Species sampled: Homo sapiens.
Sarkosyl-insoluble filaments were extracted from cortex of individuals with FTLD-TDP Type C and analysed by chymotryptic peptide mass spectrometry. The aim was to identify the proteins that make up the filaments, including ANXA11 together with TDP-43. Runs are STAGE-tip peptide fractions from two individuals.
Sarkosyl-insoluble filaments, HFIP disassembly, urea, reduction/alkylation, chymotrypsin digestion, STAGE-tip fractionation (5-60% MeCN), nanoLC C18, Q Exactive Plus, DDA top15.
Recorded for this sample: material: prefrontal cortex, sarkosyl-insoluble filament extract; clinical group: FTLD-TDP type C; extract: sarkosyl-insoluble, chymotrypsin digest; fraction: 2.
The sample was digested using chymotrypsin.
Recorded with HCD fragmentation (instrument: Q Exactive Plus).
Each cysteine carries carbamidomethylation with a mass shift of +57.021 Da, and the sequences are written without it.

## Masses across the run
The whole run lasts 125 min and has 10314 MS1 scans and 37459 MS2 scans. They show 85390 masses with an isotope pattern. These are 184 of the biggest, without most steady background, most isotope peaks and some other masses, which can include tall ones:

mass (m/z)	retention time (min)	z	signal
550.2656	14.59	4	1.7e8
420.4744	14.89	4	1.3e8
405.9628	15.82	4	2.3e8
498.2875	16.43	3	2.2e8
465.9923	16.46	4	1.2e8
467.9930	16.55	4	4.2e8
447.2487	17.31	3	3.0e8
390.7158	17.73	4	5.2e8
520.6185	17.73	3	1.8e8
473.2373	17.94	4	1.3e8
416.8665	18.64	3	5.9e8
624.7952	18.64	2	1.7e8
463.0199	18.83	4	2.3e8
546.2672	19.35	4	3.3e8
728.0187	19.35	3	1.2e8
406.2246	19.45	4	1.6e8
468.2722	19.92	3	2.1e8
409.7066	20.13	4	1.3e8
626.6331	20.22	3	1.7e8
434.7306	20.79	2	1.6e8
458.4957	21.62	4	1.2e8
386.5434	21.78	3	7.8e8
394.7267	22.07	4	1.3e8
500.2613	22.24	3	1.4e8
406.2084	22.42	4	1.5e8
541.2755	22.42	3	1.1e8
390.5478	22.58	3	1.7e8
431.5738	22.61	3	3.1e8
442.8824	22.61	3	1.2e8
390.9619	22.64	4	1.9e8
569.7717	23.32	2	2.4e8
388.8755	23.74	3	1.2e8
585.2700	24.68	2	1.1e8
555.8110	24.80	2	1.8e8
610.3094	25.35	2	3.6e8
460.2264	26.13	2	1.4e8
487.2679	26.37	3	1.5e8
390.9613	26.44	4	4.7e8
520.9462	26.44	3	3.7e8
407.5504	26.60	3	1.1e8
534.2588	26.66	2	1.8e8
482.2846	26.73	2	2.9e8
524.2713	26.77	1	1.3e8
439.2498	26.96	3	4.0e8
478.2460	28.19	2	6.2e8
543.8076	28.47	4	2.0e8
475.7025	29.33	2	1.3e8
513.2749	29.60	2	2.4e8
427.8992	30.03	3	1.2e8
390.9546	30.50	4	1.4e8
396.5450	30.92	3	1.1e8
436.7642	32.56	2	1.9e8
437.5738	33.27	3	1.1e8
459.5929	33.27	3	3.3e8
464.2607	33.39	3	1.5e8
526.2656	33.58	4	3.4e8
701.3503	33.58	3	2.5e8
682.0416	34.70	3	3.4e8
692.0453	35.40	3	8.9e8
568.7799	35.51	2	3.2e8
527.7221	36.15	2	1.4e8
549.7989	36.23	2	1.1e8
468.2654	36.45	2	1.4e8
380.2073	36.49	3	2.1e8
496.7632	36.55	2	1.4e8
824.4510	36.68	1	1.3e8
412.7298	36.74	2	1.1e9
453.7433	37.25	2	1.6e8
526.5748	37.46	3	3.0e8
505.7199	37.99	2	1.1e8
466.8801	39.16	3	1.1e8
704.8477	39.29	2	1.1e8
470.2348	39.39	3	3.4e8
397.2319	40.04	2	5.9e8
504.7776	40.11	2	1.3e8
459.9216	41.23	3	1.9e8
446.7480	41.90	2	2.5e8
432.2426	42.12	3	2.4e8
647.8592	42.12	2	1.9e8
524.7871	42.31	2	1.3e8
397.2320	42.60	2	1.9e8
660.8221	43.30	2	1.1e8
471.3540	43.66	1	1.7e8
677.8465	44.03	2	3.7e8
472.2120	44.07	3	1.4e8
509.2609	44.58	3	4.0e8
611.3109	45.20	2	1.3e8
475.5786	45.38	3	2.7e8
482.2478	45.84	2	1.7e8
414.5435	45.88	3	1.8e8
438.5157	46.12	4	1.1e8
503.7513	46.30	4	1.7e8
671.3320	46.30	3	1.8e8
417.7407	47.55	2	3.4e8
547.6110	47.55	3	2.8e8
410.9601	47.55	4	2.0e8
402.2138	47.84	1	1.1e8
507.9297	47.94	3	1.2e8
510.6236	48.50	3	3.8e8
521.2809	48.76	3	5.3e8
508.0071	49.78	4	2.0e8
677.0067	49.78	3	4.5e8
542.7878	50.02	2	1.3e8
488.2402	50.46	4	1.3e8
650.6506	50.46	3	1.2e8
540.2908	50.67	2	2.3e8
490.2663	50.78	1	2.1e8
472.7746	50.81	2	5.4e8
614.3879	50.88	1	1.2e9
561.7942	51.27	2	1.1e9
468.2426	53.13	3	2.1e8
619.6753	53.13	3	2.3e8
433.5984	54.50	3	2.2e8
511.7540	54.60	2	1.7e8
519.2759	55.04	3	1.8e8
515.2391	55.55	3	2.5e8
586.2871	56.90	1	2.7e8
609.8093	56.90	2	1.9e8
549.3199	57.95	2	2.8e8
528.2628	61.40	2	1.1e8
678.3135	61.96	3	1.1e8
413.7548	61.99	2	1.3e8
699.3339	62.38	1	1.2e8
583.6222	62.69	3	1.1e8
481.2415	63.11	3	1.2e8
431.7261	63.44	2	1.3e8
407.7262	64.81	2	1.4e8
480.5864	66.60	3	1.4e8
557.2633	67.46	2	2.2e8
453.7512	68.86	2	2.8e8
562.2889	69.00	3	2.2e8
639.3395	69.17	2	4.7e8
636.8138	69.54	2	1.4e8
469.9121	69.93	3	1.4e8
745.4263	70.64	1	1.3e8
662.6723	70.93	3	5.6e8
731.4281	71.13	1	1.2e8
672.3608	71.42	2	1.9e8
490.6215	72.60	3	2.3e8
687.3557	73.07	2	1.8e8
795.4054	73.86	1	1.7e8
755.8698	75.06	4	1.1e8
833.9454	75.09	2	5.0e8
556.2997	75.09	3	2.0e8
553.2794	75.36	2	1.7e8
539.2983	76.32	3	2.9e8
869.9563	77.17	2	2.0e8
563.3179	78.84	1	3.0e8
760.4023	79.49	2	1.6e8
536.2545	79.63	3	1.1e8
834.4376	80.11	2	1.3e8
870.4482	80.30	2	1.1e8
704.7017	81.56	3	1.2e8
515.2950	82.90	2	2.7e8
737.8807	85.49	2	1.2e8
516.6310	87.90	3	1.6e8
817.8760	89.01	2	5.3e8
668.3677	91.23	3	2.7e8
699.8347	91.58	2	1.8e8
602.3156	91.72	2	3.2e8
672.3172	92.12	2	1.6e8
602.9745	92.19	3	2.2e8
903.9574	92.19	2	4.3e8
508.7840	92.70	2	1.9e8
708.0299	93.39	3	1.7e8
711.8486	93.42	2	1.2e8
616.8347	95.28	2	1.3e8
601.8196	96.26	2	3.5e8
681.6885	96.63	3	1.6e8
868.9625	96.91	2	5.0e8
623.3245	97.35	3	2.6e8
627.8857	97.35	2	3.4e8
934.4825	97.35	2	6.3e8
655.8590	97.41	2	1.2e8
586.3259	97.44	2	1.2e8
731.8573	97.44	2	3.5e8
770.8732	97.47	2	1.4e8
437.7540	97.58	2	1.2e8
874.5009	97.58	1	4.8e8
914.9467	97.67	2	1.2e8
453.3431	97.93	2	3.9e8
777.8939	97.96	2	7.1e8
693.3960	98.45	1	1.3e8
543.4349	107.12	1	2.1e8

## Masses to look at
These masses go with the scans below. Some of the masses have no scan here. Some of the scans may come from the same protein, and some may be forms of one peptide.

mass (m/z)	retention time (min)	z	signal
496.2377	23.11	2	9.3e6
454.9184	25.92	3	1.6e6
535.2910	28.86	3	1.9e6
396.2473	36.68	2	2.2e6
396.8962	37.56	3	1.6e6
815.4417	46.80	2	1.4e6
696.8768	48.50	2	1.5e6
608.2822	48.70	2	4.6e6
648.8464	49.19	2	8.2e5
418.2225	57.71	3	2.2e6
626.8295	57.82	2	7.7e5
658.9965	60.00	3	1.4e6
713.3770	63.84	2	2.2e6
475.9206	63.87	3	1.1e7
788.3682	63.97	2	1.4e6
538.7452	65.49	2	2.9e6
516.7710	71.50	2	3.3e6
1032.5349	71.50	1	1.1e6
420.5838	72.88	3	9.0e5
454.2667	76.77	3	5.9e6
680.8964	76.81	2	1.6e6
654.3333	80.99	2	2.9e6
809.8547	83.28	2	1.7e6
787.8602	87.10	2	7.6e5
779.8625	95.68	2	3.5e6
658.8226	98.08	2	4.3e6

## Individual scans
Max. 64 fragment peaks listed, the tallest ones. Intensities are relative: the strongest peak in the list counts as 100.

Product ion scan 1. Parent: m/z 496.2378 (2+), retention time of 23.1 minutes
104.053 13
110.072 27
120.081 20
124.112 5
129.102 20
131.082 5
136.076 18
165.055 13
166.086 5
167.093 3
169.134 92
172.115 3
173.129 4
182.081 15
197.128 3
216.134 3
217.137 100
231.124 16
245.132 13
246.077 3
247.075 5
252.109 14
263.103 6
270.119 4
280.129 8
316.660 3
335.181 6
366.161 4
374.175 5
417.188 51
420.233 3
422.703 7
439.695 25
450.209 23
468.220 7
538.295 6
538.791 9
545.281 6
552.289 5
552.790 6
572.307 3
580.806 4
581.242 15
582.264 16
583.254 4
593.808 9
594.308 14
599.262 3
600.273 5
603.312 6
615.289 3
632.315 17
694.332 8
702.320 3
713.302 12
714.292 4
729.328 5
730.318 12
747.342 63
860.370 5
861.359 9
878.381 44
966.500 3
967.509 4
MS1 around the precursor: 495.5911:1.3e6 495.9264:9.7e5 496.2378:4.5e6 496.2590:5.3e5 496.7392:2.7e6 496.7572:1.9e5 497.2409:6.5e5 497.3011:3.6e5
Ions assigned: {"y1+": 166.086, "y2+": 280.129, "y3+": 417.188, "y4+": 545.281, "y5+": 632.315, "y5++": 316.660, "y6+": 747.342, "y6++": 374.175, "y7+": 878.381, "y7++": 439.695, "b2+": 245.132, "y2-NH3+": 263.103, "y5-NH3+": 615.289, "y6-H2O+": 729.328, "y6-NH3+": 730.318, "y7-H2O+": 860.370, "y7-NH3+": 861.359, "b6-H2O+": 694.332, "a2+": 217.137, "int(SK)": 216.134, "int(MD)": 247.075, "int(HN)": 252.109, "int(DSKH)": 468.220, "immonium M": 104.053, "immonium H": 110.072, "immonium F": 120.081}
Proposed peptide: IMDSKHNF 0.99
Protein: Methylcrotonoyl-CoA carboxylase subunit alpha, mitochondrial (MCCC1, Q96RQ3)

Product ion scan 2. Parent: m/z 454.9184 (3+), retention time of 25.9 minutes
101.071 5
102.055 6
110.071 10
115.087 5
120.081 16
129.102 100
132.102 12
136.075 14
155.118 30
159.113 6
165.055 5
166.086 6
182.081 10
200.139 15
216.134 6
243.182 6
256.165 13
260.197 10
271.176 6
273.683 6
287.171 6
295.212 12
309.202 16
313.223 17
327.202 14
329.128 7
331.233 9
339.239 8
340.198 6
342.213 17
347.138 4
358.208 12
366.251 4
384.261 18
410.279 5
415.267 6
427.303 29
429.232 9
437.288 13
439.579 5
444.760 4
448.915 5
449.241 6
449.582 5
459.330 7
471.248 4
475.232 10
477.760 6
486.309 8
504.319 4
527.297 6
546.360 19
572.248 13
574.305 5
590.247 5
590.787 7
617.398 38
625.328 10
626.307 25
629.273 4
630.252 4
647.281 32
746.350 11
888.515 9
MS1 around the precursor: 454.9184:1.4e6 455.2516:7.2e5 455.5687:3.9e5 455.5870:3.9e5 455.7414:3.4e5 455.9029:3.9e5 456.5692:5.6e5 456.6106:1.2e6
Ions assigned: {"y1+": 132.102, "y2+": 260.197, "y3+": 331.233, "y4+": 459.330, "y5+": 546.360, "y5++": 273.683, "y6+": 617.398, "y6++": 309.202, "y9+": 888.515, "y9++": 444.760, "b4+": 475.232, "b6+": 647.281, "b7+": 746.350, "y3-H2O+": 313.223, "b5-H2O+": 572.248, "b6-H2O+": 629.273, "b6-NH3+": 630.252, "p-H2O+++": 448.915, "p-NH3+++": 449.241, "int(ASK)": 287.171, "int(CSV-H2O)": 329.128, "int(CSV)": 347.138, "int(ASKA)": 358.208, "int(SKAK)": 415.267}
Proposed peptide: KCSVN[+0.9840]GVASKAKL 0.95
Protein: Methylcrotonoyl-CoA carboxylase subunit alpha, mitochondrial (MCCC1, Q96RQ3)

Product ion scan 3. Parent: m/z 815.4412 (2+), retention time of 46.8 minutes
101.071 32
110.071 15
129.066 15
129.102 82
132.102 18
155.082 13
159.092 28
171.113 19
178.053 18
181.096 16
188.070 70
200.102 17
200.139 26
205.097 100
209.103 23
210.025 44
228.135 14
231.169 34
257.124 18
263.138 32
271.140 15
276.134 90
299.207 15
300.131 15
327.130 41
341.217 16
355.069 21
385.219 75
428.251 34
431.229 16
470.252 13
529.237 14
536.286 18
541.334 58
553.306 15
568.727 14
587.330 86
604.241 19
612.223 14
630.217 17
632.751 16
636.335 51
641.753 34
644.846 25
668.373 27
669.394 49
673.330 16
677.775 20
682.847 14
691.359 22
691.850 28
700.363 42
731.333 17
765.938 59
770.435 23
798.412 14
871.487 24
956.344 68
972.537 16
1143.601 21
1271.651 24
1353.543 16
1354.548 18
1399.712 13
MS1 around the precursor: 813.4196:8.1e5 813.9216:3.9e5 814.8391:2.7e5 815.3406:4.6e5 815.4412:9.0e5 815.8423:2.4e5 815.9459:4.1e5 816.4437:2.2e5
Ions assigned: {"y1+": 132.102, "y2+": 231.169, "b2+": 171.113, "b3+": 299.207, "b4+": 428.251, "b5+": 541.334, "b6+": 669.394, "b7+": 770.435, "b8+": 871.487, "b9+": 972.537, "b11+": 1143.601, "b12+": 1271.651, "b12++": 636.335, "b13+": 1399.712, "b13++": 700.363, "y3-H2O+": 341.217, "b13-H2O++": 691.359, "b13-NH3++": 691.850, "int(GNQ)": 300.131, "immonium Q": 101.071}
Proposed peptide: VAKEIQTTTGNQQVL 0.99
Protein: Retinol dehydrogenase 11 (RDH11, Q8TC12)

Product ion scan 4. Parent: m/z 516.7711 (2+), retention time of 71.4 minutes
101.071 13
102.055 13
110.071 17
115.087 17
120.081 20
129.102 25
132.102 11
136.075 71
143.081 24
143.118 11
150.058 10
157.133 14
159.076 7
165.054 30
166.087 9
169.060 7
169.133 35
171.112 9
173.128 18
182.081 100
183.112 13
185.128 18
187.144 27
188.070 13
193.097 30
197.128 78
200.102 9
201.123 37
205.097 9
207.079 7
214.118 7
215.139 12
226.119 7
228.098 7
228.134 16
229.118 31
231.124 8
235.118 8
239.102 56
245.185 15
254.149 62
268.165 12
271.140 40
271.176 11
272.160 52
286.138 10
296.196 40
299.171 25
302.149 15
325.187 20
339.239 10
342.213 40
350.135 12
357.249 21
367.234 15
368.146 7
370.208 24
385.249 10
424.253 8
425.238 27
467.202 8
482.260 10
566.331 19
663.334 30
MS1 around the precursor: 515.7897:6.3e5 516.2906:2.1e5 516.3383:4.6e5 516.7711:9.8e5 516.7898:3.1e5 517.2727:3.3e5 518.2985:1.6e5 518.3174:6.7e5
Ions assigned: {"y1+": 182.081, "y2+": 239.102, "y3+": 368.146, "y6+": 663.334, "b2+": 143.081, "b3+": 214.118, "b4+": 271.140, "b5+": 370.208, "b7+": 566.331, "y3-H2O+": 350.135, "a2+": 115.087, "a5+": 342.213, "int(AAG)": 200.102, "int(AGV)": 228.134, "int(GVP)": 254.149, "int(VEG)": 286.138, "int(VPV)": 296.196, "int(AAGV)": 299.171, "int(AGVP)": 325.187, "int(PVVE)": 425.238, "int(PVVEG)": 482.260, "immonium E": 102.055, "immonium Y": 136.075}
Proposed peptide: AAAGVPVVEGY 0.99
Protein: Methylcrotonoyl-CoA carboxylase subunit alpha, mitochondrial (MCCC1, Q96RQ3)

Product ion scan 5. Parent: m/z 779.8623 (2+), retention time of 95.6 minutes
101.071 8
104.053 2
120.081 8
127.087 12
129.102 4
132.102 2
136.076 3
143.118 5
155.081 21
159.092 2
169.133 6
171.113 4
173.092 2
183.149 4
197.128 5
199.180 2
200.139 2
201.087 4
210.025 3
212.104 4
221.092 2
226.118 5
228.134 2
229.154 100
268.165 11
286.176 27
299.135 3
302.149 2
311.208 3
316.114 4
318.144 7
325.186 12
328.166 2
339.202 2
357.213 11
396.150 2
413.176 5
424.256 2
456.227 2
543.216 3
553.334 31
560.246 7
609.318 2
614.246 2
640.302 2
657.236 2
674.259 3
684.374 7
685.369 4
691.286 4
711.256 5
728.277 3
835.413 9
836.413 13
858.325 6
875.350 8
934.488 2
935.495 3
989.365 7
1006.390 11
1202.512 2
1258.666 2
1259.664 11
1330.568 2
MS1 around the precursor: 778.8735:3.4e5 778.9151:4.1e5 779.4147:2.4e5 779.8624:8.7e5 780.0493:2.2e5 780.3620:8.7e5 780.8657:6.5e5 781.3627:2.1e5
Ions assigned: {"y1+": 132.102, "y2+": 229.154, "y3+": 286.176, "y4+": 357.213, "y6+": 553.334, "y7+": 684.374, "b2+": 201.087, "b3+": 316.114, "b6+": 614.246, "b7+": 728.277, "b8+": 875.350, "b9+": 1006.390, "b11+": 1202.512, "b13+": 1330.568, "y3-H2O+": 268.165, "y4-H2O+": 339.202, "b7-NH3+": 711.256, "b8-NH3+": 858.325, "b9-NH3+": 989.365, "a2+": 173.092, "int(GP-CO)": 127.087, "int(VA-CO)": 143.118, "int(GP)": 155.081, "int(PV-CO)": 169.133, "int(VA)": 171.113, "int(PV)": 197.128, "int(AGP)": 226.118, "int(VAG)": 228.134, "int(PSN)": 299.135, "int(PVAG)": 325.186, "int(MPV)": 328.166, "int(PSNN)": 413.176, "int(PSNNF)": 560.246, "int(PSNNFM)": 691.286, "immonium M": 104.053, "immonium F": 120.081}
Proposed peptide: AEDPSNNFMPVAGPL 0.99
Protein: Methylcrotonoyl-CoA carboxylase subunit alpha, mitochondrial (MCCC1, Q96RQ3)

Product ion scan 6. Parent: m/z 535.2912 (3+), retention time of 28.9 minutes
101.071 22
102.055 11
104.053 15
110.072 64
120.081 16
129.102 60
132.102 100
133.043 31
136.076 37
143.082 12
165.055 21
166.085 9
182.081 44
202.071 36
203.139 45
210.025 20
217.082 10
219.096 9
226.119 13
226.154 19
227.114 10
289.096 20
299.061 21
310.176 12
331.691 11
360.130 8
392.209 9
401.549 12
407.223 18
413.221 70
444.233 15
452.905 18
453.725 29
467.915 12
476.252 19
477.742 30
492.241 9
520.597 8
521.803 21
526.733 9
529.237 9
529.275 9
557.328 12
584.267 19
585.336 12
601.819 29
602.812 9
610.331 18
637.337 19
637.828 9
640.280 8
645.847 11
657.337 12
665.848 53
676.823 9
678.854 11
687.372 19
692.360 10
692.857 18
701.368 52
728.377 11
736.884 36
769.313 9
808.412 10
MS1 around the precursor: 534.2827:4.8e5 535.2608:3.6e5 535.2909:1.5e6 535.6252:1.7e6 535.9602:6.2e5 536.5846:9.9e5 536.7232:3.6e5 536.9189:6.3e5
Ions assigned: {"y1+": 132.102, "y2+": 203.139, "b10++": 521.803, "b11++": 601.819, "b12++": 665.848, "b13++": 701.368, "b14++": 736.884, "b2-NH3+": 227.114, "b12-NH3++": 657.337, "b13-H2O++": 692.360, "b13-NH3++": 692.857, "b14-NH3++": 728.377, "immonium Q": 101.071, "immonium E": 102.055, "immonium C(cam)": 133.043}
Proposed peptide: SRKAAAKESLCQAAL 0.90
Protein: Methylcrotonoyl-CoA carboxylase subunit alpha, mitochondrial (MCCC1, Q96RQ3)

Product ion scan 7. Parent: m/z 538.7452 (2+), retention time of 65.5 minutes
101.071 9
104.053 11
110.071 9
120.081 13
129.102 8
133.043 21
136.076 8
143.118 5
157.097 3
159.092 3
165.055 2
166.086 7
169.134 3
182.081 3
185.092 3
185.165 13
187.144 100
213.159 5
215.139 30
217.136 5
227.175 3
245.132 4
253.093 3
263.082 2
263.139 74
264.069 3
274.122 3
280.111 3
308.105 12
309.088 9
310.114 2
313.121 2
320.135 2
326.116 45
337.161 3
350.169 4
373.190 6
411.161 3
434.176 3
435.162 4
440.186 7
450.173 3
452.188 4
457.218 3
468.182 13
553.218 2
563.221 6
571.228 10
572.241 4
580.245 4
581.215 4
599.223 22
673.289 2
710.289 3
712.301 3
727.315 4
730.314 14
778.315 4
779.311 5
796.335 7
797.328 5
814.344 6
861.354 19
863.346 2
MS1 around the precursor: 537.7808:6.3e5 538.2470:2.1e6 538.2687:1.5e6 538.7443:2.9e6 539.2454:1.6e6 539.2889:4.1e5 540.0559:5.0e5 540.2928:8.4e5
Ions assigned: {"y1+": 166.086, "y2+": 263.139, "y3+": 350.169, "b3+": 337.161, "b4+": 452.188, "b5+": 580.245, "b6+": 727.315, "b7+": 814.344, "b3-NH3+": 320.135, "b4-H2O+": 434.176, "b4-NH3+": 435.162, "b5-NH3+": 563.221, "b6-NH3+": 710.289, "b7-H2O+": 796.335, "a1+": 101.071, "immonium H": 110.071, "immonium F": 120.081}
Proposed peptide: QAHDQFSPF 0.99
Protein: Methylcrotonoyl-CoA carboxylase subunit alpha, mitochondrial (MCCC1, Q96RQ3)
Likely also present: TLMGTDGHPF (2+, m/z 538.25): b2+ 215.139, y4+ 457.218, y5+ 572.241, y6+ 673.289, y7+ 730.314, y8+ 861.354

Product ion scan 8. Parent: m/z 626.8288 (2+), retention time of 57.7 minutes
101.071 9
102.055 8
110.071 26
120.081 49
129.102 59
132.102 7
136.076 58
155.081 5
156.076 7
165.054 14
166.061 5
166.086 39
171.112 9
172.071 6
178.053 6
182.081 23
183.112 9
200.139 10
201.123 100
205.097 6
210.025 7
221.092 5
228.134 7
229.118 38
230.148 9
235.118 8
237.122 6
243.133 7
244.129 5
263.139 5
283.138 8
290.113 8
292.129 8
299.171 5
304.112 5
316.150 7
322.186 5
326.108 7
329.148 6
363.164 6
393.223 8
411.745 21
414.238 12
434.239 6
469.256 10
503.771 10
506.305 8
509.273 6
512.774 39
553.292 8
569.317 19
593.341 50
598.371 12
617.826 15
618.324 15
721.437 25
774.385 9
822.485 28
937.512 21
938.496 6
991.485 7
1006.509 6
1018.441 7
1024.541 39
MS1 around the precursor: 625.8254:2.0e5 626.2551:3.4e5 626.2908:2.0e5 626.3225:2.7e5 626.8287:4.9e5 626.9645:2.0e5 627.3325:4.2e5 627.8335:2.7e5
Ions assigned: {"y1+": 166.086, "y2+": 237.122, "y3+": 393.223, "y4+": 506.305, "y5+": 593.341, "y6+": 721.437, "y7+": 822.485, "y7++": 411.745, "y8+": 937.512, "y8++": 469.256, "y9+": 1024.541, "y9++": 512.774, "y10++": 569.317, "b2+": 229.118, "b3+": 316.150, "y9-H2O++": 503.771, "a2+": 201.123, "p-H2O++": 617.826, "p-NH3++": 618.324, "int(TK)": 230.148, "int(SDT)": 304.112, "immonium F": 120.081}
Proposed peptide: DLSDTKSIRAF 0.99
Protein: Retinol dehydrogenase 11 (RDH11, Q8TC12) (or a close relative)

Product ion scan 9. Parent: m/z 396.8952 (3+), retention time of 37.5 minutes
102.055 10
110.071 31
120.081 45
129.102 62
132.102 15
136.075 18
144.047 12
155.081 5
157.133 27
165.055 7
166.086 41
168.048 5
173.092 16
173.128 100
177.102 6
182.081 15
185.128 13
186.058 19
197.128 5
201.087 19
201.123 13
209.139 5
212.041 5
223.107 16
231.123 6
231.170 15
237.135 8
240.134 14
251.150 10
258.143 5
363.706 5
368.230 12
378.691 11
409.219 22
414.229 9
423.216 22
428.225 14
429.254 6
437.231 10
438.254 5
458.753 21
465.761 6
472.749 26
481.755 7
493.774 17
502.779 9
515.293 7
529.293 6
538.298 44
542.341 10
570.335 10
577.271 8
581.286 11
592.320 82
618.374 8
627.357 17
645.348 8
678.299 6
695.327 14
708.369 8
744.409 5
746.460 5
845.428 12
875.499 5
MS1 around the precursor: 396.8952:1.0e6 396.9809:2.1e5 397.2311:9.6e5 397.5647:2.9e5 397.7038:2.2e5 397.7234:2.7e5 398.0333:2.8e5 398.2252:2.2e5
Ions assigned: {"y1+": 132.102, "y2+": 231.170, "y3+": 368.230, "y5+": 618.374, "y6+": 746.460, "y7+": 875.499, "y7++": 438.254, "y8++": 502.779, "y9++": 538.298, "b2+": 185.128, "b6+": 708.369, "b9++": 529.293, "y7-H2O++": 429.254, "y8-H2O++": 493.774, "a2+": 157.133, "immonium E": 102.055, "immonium H": 110.071}
Proposed peptide: LAEEKHLHVL 0.99
Protein: Retinol dehydrogenase 11 (RDH11, Q8TC12)

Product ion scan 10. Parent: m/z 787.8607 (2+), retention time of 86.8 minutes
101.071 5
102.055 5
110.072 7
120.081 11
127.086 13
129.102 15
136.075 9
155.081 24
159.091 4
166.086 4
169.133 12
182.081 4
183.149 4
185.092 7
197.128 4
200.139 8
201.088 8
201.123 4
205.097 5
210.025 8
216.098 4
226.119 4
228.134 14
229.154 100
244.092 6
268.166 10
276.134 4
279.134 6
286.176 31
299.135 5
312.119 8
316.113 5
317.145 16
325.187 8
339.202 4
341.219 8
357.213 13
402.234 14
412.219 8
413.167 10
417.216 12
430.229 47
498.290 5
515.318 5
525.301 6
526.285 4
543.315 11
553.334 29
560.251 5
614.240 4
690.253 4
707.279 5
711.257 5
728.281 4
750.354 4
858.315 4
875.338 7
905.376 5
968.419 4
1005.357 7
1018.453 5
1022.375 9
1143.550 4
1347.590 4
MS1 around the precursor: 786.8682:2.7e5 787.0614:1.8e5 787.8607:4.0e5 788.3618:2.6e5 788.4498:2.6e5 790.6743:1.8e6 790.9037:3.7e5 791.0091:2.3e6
Relative to scan 5, this peptide measures about 16.00 Da heavier. Shared peaks include that scan's b2+, b3+, b6+, b7+, y2+, y3+, y4+ and y6+.
Ions assigned: {"y2+": 229.154, "y3+": 286.176, "y4+": 357.213, "y6+": 553.334, "b2+": 201.088, "b3+": 316.113, "b4+": 413.167, "b6+": 614.240, "b7+": 728.281, "y3-H2O+": 268.166, "y4-H2O+": 339.202, "b7-NH3+": 711.257, "b9-NH3+": 1005.357, "int(AGP)": 226.119, "int(VAG)": 228.134, "int(PSN)": 299.135, "int(PVAG)": 325.187, "int(PSNNFM[+15.9949])": 707.279, "immonium E": 102.055, "immonium F": 120.081}
Proposed peptide: AEDPSNNFM[+15.9949]PVAGPL 0.99
Protein: Methylcrotonoyl-CoA carboxylase subunit alpha, mitochondrial (MCCC1, Q96RQ3)

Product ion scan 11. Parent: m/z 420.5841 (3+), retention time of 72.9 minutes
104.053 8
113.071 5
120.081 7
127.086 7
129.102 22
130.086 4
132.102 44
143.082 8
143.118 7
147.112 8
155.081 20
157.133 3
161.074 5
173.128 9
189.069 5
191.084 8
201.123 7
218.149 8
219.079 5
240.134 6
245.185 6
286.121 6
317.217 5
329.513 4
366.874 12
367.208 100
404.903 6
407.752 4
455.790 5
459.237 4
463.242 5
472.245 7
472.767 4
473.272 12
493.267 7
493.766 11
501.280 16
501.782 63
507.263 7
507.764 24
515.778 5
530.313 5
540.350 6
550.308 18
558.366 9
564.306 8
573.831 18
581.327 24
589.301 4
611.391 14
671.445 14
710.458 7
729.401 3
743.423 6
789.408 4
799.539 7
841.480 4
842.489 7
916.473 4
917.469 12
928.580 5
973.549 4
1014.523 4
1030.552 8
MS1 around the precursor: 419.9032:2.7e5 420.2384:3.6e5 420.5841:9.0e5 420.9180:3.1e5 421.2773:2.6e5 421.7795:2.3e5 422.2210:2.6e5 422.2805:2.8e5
Ions assigned: {"y1+": 147.112, "y2+": 218.149, "y3+": 317.217, "y5+": 558.366, "y6+": 671.445, "y7+": 799.539, "y8+": 928.580, "y9++": 530.313, "y10++": 573.831, "b2+": 201.123, "b5+": 589.301, "y1-H2O+": 129.102, "y1-NH3+": 130.086, "y8-H2O++": 455.790, "a2+": 173.128, "immonium M": 104.053}
Proposed peptide: LSMEKIIQVAK 0.99
Protein: Methylcrotonoyl-CoA carboxylase subunit alpha, mitochondrial (MCCC1, Q96RQ3)

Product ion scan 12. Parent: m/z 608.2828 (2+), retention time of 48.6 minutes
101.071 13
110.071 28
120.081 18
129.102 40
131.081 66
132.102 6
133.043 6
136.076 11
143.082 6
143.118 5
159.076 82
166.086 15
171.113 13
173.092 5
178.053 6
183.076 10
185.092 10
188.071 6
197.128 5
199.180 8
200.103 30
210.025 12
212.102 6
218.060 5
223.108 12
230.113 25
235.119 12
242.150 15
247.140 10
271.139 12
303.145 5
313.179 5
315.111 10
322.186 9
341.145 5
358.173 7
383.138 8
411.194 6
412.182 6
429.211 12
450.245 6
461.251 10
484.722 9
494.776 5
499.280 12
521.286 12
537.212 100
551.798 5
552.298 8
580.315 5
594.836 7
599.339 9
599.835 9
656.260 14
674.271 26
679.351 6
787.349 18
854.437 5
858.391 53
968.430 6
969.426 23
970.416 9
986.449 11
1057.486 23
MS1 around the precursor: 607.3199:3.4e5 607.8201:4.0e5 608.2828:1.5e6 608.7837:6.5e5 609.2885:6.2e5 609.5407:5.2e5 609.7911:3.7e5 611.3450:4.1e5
Ions assigned: {"y1+": 166.086, "y2+": 223.108, "y3+": 383.138, "y5+": 537.212, "y6+": 674.271, "y7+": 787.349, "y8+": 858.391, "y9+": 986.449, "y10+": 1057.486, "b2+": 159.076, "b3+": 230.113, "b4+": 358.173, "b5+": 429.211, "b7+": 679.351, "y9-NH3+": 969.426, "b3-H2O+": 212.102, "b4-NH3+": 341.145, "b5-H2O+": 411.194, "b5-NH3+": 412.182, "a2+": 131.081, "int(AA)": 143.082, "int(AQ)": 200.103, "int(GC)": 218.060, "int(HP)": 235.119, "int(AAQ)": 271.139, "int(PGC)": 315.111, "int(AIH)": 322.186, "int(QAIH)": 450.245, "immonium Q": 101.071, "immonium H": 110.071, "immonium F": 120.081, "immonium C(cam)": 133.043}
Proposed peptide: SAAQAIHPGCGF 0.99
Protein: Methylcrotonoyl-CoA carboxylase subunit alpha, mitochondrial (MCCC1, Q96RQ3)

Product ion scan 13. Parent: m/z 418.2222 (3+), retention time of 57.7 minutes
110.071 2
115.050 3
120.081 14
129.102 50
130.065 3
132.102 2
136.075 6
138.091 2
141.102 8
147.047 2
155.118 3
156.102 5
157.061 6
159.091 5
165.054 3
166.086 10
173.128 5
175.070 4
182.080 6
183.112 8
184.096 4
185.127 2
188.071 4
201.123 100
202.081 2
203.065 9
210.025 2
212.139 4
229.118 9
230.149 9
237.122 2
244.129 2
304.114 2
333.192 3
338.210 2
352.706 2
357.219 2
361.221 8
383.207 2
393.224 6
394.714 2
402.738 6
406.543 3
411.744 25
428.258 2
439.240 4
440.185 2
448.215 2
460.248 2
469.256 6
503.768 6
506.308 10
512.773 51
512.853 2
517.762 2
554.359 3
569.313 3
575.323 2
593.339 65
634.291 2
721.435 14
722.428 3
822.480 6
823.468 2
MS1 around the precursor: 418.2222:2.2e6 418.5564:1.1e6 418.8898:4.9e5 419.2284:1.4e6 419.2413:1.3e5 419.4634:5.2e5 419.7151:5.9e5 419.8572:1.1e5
The same neutral mass as scan 8, in a different charge state and at about the same time. Shared peaks include that scan's y4+, y5+, y6+, y7+, y7++, y8++, y9++ and y10++.
Ions assigned: {"y1+": 166.086, "y2+": 237.122, "y3+": 393.224, "y4+": 506.308, "y5+": 593.339, "y6+": 721.435, "y6++": 361.221, "y7+": 822.480, "y7++": 411.744, "y8++": 469.256, "y9++": 512.773, "y10++": 569.313, "b2+": 229.118, "y5-H2O+": 575.323, "y6-NH3++": 352.706, "y7-H2O++": 402.738, "y8-H2O++": 460.248, "y9-H2O++": 503.768, "a2+": 201.123, "int(SD-CO)": 175.070, "int(SD)": 203.065, "int(TK-H2O)": 212.139, "int(TK)": 230.149, "int(SDT)": 304.114, "int(SIRA)": 428.258, "immonium F": 120.081}
Proposed peptide: DLSDTKSIRAF 0.99
Protein: Retinol dehydrogenase 11 (RDH11, Q8TC12) (or a close relative)

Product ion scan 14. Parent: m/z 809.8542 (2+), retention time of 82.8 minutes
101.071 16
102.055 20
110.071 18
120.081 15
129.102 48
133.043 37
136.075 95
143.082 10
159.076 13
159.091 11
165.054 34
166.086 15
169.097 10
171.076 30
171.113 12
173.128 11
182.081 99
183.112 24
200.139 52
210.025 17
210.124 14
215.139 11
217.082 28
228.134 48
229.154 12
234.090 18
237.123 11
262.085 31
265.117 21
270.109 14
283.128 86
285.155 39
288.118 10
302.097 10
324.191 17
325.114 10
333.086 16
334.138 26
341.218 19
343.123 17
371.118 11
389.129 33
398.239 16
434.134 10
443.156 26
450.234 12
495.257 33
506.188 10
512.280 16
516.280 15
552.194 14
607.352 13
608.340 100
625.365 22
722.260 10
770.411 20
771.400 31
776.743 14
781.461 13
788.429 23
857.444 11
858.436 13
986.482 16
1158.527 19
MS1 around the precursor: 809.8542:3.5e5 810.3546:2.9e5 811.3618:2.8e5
Ions assigned: {"y1+": 182.081, "y2+": 283.128, "y3+": 443.156, "b2+": 228.134, "b3+": 341.218, "b4+": 398.239, "b5+": 512.280, "b6+": 625.365, "b7+": 788.429, "y2-H2O+": 265.117, "b2-H2O+": 210.124, "b3-NH3+": 324.191, "b5-NH3+": 495.257, "b6-H2O+": 607.352, "b6-NH3+": 608.340, "b7-H2O+": 770.411, "b7-NH3+": 771.400, "b8-H2O+": 857.444, "b8-NH3+": 858.436, "a1+": 101.071, "a2+": 200.139, "int(LG)": 171.113, "int(SE)": 217.082, "int(CT-CO)": 234.090, "int(CT)": 262.085, "int(LGN)": 285.155, "int(EGD)": 302.097, "int(GDC)": 333.086, "int(SEGD)": 389.129, "int(GDCT)": 434.134, "immonium E": 102.055, "immonium C(cam)": 133.043, "immonium Y": 136.075}
Proposed peptide: QVLGNLYSEGDCTY 0.99
Protein: Methylcrotonoyl-CoA carboxylase subunit alpha, mitochondrial (MCCC1, Q96RQ3)

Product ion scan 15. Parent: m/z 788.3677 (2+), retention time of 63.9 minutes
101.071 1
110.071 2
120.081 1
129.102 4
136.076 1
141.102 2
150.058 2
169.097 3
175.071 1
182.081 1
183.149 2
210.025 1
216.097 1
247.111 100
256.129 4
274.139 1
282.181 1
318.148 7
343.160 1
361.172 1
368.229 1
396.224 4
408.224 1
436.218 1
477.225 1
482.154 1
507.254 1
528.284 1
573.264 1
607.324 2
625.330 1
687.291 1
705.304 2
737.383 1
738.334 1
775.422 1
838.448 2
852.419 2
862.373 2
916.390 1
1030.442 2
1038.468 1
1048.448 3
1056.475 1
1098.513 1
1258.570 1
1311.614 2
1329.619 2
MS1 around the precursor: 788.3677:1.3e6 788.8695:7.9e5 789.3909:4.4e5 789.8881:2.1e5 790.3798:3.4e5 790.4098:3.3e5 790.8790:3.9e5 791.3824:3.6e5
Ions assigned: {"y1+": 150.058, "y2+": 247.111, "y3+": 318.148, "y5+": 528.284, "b2+": 175.071, "b3+": 274.139, "b4+": 361.172, "b7+": 705.304, "b11+": 1048.448, "b14+": 1329.619, "b3-H2O+": 256.129, "b4-H2O+": 343.160, "b7-H2O+": 687.291, "b9-H2O+": 916.390, "b11-H2O+": 1030.442, "b14-H2O+": 1311.614, "int(AP-CO)": 141.102, "int(AP)": 169.097, "int(SQ)": 216.097, "int(PLA)": 282.181, "immonium Q": 101.071}
Proposed peptide: SSVSSQETQGGPLAPM 0.99
Protein: Methylcrotonoyl-CoA carboxylase subunit alpha, mitochondrial (MCCC1, Q96RQ3)

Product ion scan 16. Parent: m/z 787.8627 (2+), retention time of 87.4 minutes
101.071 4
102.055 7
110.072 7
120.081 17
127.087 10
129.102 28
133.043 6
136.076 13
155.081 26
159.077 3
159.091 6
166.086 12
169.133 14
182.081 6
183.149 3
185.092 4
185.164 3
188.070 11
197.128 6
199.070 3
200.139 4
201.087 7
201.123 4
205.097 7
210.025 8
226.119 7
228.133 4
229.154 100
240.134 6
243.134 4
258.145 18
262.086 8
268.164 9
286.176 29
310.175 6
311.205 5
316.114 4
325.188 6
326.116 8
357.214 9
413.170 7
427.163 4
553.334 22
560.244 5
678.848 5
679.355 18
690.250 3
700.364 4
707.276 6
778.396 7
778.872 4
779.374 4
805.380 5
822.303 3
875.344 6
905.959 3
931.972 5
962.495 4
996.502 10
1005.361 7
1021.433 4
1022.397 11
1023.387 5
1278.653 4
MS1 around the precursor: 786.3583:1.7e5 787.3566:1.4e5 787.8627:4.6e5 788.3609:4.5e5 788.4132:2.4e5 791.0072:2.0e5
Same precursor as scan 10. The peaks in common include that scan's b2+, b3+, b4+, y2+, y3+, y4+ and y6+.
Ions assigned: {"y2+": 229.154, "y3+": 286.176, "y4+": 357.214, "y6+": 553.334, "y7+": 700.364, "b2+": 201.087, "b3+": 316.114, "b4+": 413.170, "b8+": 875.344, "b9+": 1022.397, "y3-H2O+": 268.164, "b9-NH3+": 1005.361, "int(AGP)": 226.119, "int(VAG)": 228.133, "int(PVAG)": 325.188, "int(PSNNF)": 560.244, "immonium E": 102.055, "immonium F": 120.081}
Proposed peptide: AEDPSNNFM[+15.9949]PVAGPL 0.99
Protein: Methylcrotonoyl-CoA carboxylase subunit alpha, mitochondrial (MCCC1, Q96RQ3)

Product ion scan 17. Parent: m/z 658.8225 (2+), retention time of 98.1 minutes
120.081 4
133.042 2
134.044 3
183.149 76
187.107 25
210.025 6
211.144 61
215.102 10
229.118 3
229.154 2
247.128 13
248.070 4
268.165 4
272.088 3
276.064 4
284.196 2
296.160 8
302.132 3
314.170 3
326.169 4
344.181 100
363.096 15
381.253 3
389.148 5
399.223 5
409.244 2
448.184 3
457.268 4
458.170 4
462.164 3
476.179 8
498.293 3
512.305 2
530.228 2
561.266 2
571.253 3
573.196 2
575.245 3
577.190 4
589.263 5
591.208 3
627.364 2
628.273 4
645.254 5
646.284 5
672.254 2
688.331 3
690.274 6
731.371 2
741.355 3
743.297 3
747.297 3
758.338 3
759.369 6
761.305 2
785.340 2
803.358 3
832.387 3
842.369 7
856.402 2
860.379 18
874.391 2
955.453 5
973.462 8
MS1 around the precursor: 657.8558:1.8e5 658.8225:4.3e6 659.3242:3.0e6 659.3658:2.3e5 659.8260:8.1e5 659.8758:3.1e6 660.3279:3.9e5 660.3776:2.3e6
Ions assigned: {"y1+": 134.044, "y2+": 247.128, "y3+": 344.181, "y4+": 457.268, "y6+": 627.364, "b2+": 215.102, "b3+": 302.132, "b4+": 462.164, "b5+": 577.190, "b6+": 690.274, "b7+": 803.358, "b8+": 860.379, "b9+": 973.462, "y2-H2O+": 229.118, "y3-H2O+": 326.169, "b7-H2O+": 785.340, "b8-H2O+": 842.369, "b9-H2O+": 955.453, "a2+": 187.107, "a8+": 832.387, "int(LP-CO)": 183.149, "int(LP)": 211.144, "int(SC)": 248.070, "int(GLP)": 268.165, "int(CD)": 276.064, "int(LLG)": 284.196, "int(SCD)": 363.096, "int(CDL)": 389.148, "int(DLLG)": 399.223, "int(SCDL)": 476.179, "immonium C(cam)": 133.042}
Proposed peptide: DVSCDLLGLPID 0.99
Protein: Retinol dehydrogenase 11 (RDH11, Q8TC12)

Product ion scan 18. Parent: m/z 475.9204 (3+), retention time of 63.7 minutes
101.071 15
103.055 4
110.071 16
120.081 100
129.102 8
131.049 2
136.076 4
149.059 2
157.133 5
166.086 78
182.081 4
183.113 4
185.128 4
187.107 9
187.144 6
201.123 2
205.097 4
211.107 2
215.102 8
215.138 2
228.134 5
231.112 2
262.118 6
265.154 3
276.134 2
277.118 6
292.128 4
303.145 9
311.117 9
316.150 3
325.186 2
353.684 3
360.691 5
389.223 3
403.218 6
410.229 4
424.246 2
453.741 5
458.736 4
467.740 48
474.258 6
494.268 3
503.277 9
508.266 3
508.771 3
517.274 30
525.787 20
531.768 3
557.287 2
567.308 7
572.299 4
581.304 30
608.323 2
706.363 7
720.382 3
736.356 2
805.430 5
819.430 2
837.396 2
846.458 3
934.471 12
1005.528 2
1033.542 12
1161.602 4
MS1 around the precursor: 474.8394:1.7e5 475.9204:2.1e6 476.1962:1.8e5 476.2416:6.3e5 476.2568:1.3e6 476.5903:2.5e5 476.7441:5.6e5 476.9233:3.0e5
Ions assigned: {"y1+": 166.086, "y2+": 265.154, "b2+": 215.102, "b3+": 316.150, "b6+": 706.363, "b6++": 353.684, "b7+": 805.430, "b7++": 403.218, "b8+": 934.471, "b8++": 467.740, "b9+": 1033.542, "b9++": 517.274, "b10+": 1161.602, "b10++": 581.304, "b8-H2O++": 458.736, "b9-H2O++": 508.266, "b10-H2O++": 572.299, "a2+": 187.107, "int(VQ)": 228.134, "immonium Q": 101.071, "immonium H": 110.071, "immonium F": 120.081, "b9-H2O++ isotope": 508.771}
Proposed peptide: VDTPRHVEVQVF 0.99
Protein: Methylcrotonoyl-CoA carboxylase subunit alpha, mitochondrial (MCCC1, Q96RQ3)

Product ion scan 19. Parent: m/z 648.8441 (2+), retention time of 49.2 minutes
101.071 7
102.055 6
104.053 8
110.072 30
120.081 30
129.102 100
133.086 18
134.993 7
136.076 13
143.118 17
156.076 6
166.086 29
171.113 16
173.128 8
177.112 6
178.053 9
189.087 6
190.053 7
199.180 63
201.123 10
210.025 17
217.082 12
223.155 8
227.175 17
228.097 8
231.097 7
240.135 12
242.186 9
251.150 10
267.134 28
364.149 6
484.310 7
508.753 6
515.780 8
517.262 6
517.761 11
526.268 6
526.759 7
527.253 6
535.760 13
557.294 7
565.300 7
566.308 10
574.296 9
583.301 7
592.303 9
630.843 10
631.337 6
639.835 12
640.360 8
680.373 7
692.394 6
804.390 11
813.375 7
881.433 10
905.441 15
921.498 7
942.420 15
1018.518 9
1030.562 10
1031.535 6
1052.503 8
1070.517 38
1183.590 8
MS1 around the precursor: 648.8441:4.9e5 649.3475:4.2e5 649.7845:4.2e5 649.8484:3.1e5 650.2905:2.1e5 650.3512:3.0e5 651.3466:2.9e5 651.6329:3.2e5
Ions assigned: {"y1+": 166.086, "y2+": 267.134, "y7+": 813.375, "y8+": 942.420, "y9+": 1070.517, "y9++": 535.760, "y10+": 1183.590, "y10++": 592.303, "b2+": 227.175, "b4+": 484.310, "b9+": 1030.562, "b9++": 515.780, "b10++": 566.308, "y3-H2O+": 364.149, "y9-H2O+": 1052.503, "y9-H2O++": 526.759, "y9-NH3++": 527.253, "y10-H2O++": 583.301, "b10-H2O++": 557.294, "a2+": 199.180, "p-H2O++": 639.835, "int(TD-CO)": 189.087, "int(TD)": 217.082, "int(LK)": 242.186, "immonium E": 102.055, "immonium M": 104.053, "immonium F": 120.081}
Proposed peptide: ILKEKAMTDTF 0.99
Protein: Methylcrotonoyl-CoA carboxylase subunit alpha, mitochondrial (MCCC1, Q96RQ3)

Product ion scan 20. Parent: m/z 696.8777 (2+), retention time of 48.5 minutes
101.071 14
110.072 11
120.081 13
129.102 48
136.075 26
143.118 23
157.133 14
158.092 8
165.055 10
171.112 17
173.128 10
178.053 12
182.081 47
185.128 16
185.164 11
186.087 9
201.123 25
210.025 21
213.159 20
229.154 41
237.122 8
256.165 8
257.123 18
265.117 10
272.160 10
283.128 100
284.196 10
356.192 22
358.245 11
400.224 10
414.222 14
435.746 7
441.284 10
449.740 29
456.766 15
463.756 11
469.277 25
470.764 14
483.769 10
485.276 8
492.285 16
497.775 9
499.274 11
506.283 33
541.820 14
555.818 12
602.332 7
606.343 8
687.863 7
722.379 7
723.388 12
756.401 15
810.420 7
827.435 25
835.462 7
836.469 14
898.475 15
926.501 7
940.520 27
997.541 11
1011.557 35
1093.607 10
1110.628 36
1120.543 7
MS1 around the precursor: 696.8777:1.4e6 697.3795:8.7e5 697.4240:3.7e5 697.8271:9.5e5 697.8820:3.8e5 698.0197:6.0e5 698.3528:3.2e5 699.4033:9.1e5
Ions assigned: {"y1+": 182.081, "y2+": 283.128, "b7+": 756.401, "b8+": 827.435, "b8++": 414.222, "b9+": 940.520, "b9++": 470.764, "b10+": 1011.557, "b10++": 506.283, "b11+": 1110.628, "b11++": 555.818, "b12++": 606.343, "y2-H2O+": 265.117, "b10-NH3++": 497.775, "b11-NH3+": 1093.607, "int(AIA)": 256.165, "int(AVT)": 272.160, "int(VAI)": 284.196, "immonium Y": 136.075}
Proposed peptide: KDGKNNVAIAVTY 0.99
Protein: Methylcrotonoyl-CoA carboxylase subunit alpha, mitochondrial (MCCC1, Q96RQ3)

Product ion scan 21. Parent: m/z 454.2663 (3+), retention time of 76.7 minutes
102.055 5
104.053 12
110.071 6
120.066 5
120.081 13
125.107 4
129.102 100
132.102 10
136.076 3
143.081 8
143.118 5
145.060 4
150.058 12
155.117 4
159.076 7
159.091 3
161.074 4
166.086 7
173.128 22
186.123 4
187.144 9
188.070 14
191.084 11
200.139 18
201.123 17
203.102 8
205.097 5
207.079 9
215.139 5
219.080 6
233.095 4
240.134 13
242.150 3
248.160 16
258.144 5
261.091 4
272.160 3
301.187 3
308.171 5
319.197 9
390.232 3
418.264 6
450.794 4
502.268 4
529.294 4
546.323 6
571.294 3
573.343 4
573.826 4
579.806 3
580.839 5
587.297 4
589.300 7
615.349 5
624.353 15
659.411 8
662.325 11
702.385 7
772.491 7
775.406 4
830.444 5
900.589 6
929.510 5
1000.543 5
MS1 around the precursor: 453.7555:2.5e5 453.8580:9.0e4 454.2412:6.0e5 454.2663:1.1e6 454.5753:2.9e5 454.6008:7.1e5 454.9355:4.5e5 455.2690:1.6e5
Compared with scan 11, this peptide measures about 101.05 Da heavier. Recurring here: scan 11's b2+ and b5+. Shifted by that mass: scan 11's y1+ to 248.160 (y2+ here), y2+ to 319.197 (y3+ here), y3+ to 418.264 (y4+ here), y5+ to 659.411 (y6+ here), y6+ to 772.491 (y7+ here).
Ions assigned: {"y1+": 120.066, "y2+": 248.160, "y3+": 319.197, "y4+": 418.264, "y5+": 546.323, "y6+": 659.411, "y7+": 772.491, "y8+": 900.589, "y8++": 450.794, "y10++": 580.839, "y11++": 624.353, "b2+": 201.123, "b5+": 589.300, "b6+": 702.385, "y1-H2O+": 102.055, "y3-H2O+": 301.187, "y5-NH3+": 529.294, "y11-H2O++": 615.349, "b5-H2O+": 571.294, "a2+": 173.128, "int(MEKI)": 502.268, "immonium M": 104.053}
Proposed peptide: LSMEKIIQVAKT 0.99
Protein: Methylcrotonoyl-CoA carboxylase subunit alpha, mitochondrial (MCCC1, Q96RQ3)

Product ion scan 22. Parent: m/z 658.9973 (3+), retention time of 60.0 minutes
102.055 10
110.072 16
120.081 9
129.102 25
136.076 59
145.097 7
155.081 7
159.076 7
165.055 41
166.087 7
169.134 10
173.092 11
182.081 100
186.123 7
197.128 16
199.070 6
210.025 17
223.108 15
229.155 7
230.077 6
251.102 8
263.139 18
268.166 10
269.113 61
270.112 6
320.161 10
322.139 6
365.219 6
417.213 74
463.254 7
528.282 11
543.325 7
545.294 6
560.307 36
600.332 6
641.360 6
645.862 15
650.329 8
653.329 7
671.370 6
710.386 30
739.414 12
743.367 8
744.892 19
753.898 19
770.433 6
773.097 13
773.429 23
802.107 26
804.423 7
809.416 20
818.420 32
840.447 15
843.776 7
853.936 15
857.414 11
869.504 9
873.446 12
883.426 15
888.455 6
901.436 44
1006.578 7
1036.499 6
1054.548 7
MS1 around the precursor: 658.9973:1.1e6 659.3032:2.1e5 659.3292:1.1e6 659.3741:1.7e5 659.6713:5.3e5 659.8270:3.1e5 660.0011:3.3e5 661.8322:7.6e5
Ions assigned: {"y1+": 182.081, "y2+": 269.113, "b2+": 173.092, "b6+": 600.332, "b7+": 671.370, "b8+": 770.433, "b9+": 869.504, "b10+": 1006.578, "b13++": 645.862, "b14++": 710.386, "b15++": 753.898, "b16++": 818.420, "b17++": 853.936, "y2-H2O+": 251.102, "y3-H2O+": 322.139, "b2-H2O+": 155.081, "b3-H2O+": 268.166, "b15-H2O++": 744.892, "b16-H2O++": 809.416, "b18-H2O++": 888.455, "a2+": 145.097, "p-NH3+++": 653.329, "int(AS)": 159.076, "int(GK)": 186.123, "immonium E": 102.055, "immonium H": 110.072, "immonium Y": 136.076}
Proposed peptide: ATLGKEAVVHGLNESEASY 0.99
Protein: Long-chain-fatty-acid--CoA ligase 4 (ACSL4, O60488)
Likely also present: ERLTGADGTPPGF (2+, m/z 659.33): y1+ 166.087, y2+ 223.108, y3+ 320.161, y4+ 417.213, b7+ 743.367, b9+ 901.436

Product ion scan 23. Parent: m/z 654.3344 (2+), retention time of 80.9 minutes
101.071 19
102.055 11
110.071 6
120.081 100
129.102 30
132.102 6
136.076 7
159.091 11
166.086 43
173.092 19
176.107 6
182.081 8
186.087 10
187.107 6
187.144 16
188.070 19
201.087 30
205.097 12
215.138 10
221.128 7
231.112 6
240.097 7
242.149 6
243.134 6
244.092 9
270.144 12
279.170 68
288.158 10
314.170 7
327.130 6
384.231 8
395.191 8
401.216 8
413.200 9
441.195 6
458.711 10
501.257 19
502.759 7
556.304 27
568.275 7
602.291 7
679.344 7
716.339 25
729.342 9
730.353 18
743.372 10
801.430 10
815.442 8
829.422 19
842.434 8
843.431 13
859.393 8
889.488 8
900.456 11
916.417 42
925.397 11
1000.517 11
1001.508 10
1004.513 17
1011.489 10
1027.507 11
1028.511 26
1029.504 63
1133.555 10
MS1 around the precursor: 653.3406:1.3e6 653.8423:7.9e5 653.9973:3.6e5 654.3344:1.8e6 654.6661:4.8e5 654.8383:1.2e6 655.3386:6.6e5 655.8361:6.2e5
Ions assigned: {"y1+": 166.086, "y2+": 279.170, "b2+": 201.087, "b3+": 314.170, "b5+": 602.291, "b6+": 730.353, "b7+": 859.393, "b8+": 916.417, "b8++": 458.711, "b9+": 1029.504, "b9-H2O+": 1011.489, "a2+": 173.092, "a9+": 1001.508, "int(EL-CO)": 215.138, "int(EL)": 243.134, "immonium Q": 101.071, "immonium E": 102.055, "immonium F": 120.081}
Proposed peptide: AELCKQEGIIF 0.99
Protein: Methylcrotonoyl-CoA carboxylase subunit alpha, mitochondrial (MCCC1, Q96RQ3)

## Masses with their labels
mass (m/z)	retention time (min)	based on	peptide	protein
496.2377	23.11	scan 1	IMDSKHNF	MCCC1
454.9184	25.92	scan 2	KCSVN[+0.9840]GVASKAKL	MCCC1
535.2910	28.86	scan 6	SRKAAAKESLCQAAL	MCCC1
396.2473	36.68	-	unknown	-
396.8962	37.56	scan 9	LAEEKHLHVL	RDH11
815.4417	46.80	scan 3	VAKEIQTTTGNQQVL	RDH11
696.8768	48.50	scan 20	KDGKNNVAIAVTY	MCCC1
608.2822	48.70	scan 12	SAAQAIHPGCGF	MCCC1
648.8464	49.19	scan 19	ILKEKAMTDTF	MCCC1
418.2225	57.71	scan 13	DLSDTKSIRAF	RDH11 (or a close relative)
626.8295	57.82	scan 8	DLSDTKSIRAF	RDH11 (or a close relative)
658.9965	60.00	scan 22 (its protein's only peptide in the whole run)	ATLGKEAVVHGLNESEASY	ACSL4 (rests on one peptide)
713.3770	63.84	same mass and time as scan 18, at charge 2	VDTPRHVEVQVF	MCCC1
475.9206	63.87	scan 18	VDTPRHVEVQVF	MCCC1
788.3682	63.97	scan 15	SSVSSQETQGGPLAPM	MCCC1
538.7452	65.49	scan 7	QAHDQFSPF	MCCC1
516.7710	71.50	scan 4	AAAGVPVVEGY	MCCC1
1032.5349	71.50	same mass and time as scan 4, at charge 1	AAAGVPVVEGY	MCCC1
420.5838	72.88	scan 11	LSMEKIIQVAK	MCCC1
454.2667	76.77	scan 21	LSMEKIIQVAKT	MCCC1
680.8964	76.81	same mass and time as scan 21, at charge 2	LSMEKIIQVAKT	MCCC1
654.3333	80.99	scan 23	AELCKQEGIIF	MCCC1
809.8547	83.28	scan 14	QVLGNLYSEGDCTY	MCCC1
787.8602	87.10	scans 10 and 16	AEDPSNNFM[+15.9949]PVAGPL	MCCC1
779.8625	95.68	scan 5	AEDPSNNFMPVAGPL	MCCC1
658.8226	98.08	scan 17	DVSCDLLGLPID	RDH11

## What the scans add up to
- Scans 1, 2, 4, 5, 6, 7, 10, 11, 12, 14, 15, 16, 18, 19, 20, 21 and 23: 15 peptides of Methylcrotonoyl-CoA carboxylase subunit alpha, mitochondrial (MCCC1, Q96RQ3). These scans cover residues 108-131, 139-149, 171-181, 250-261, 324-331, 388-402, 499-513, 516-526, 529-537, 556-568, 584-597, 599-611 and 638-653 of its 725 residues.
- Scans 3, 8, 9, 13 and 17: 4 peptides of Retinol dehydrogenase 11 (RDH11, Q8TC12). These scans cover residues 81-95, 100-110, 115-124 and 307-318 of its 318 residues. 1 of the peptides could also come from a close relative.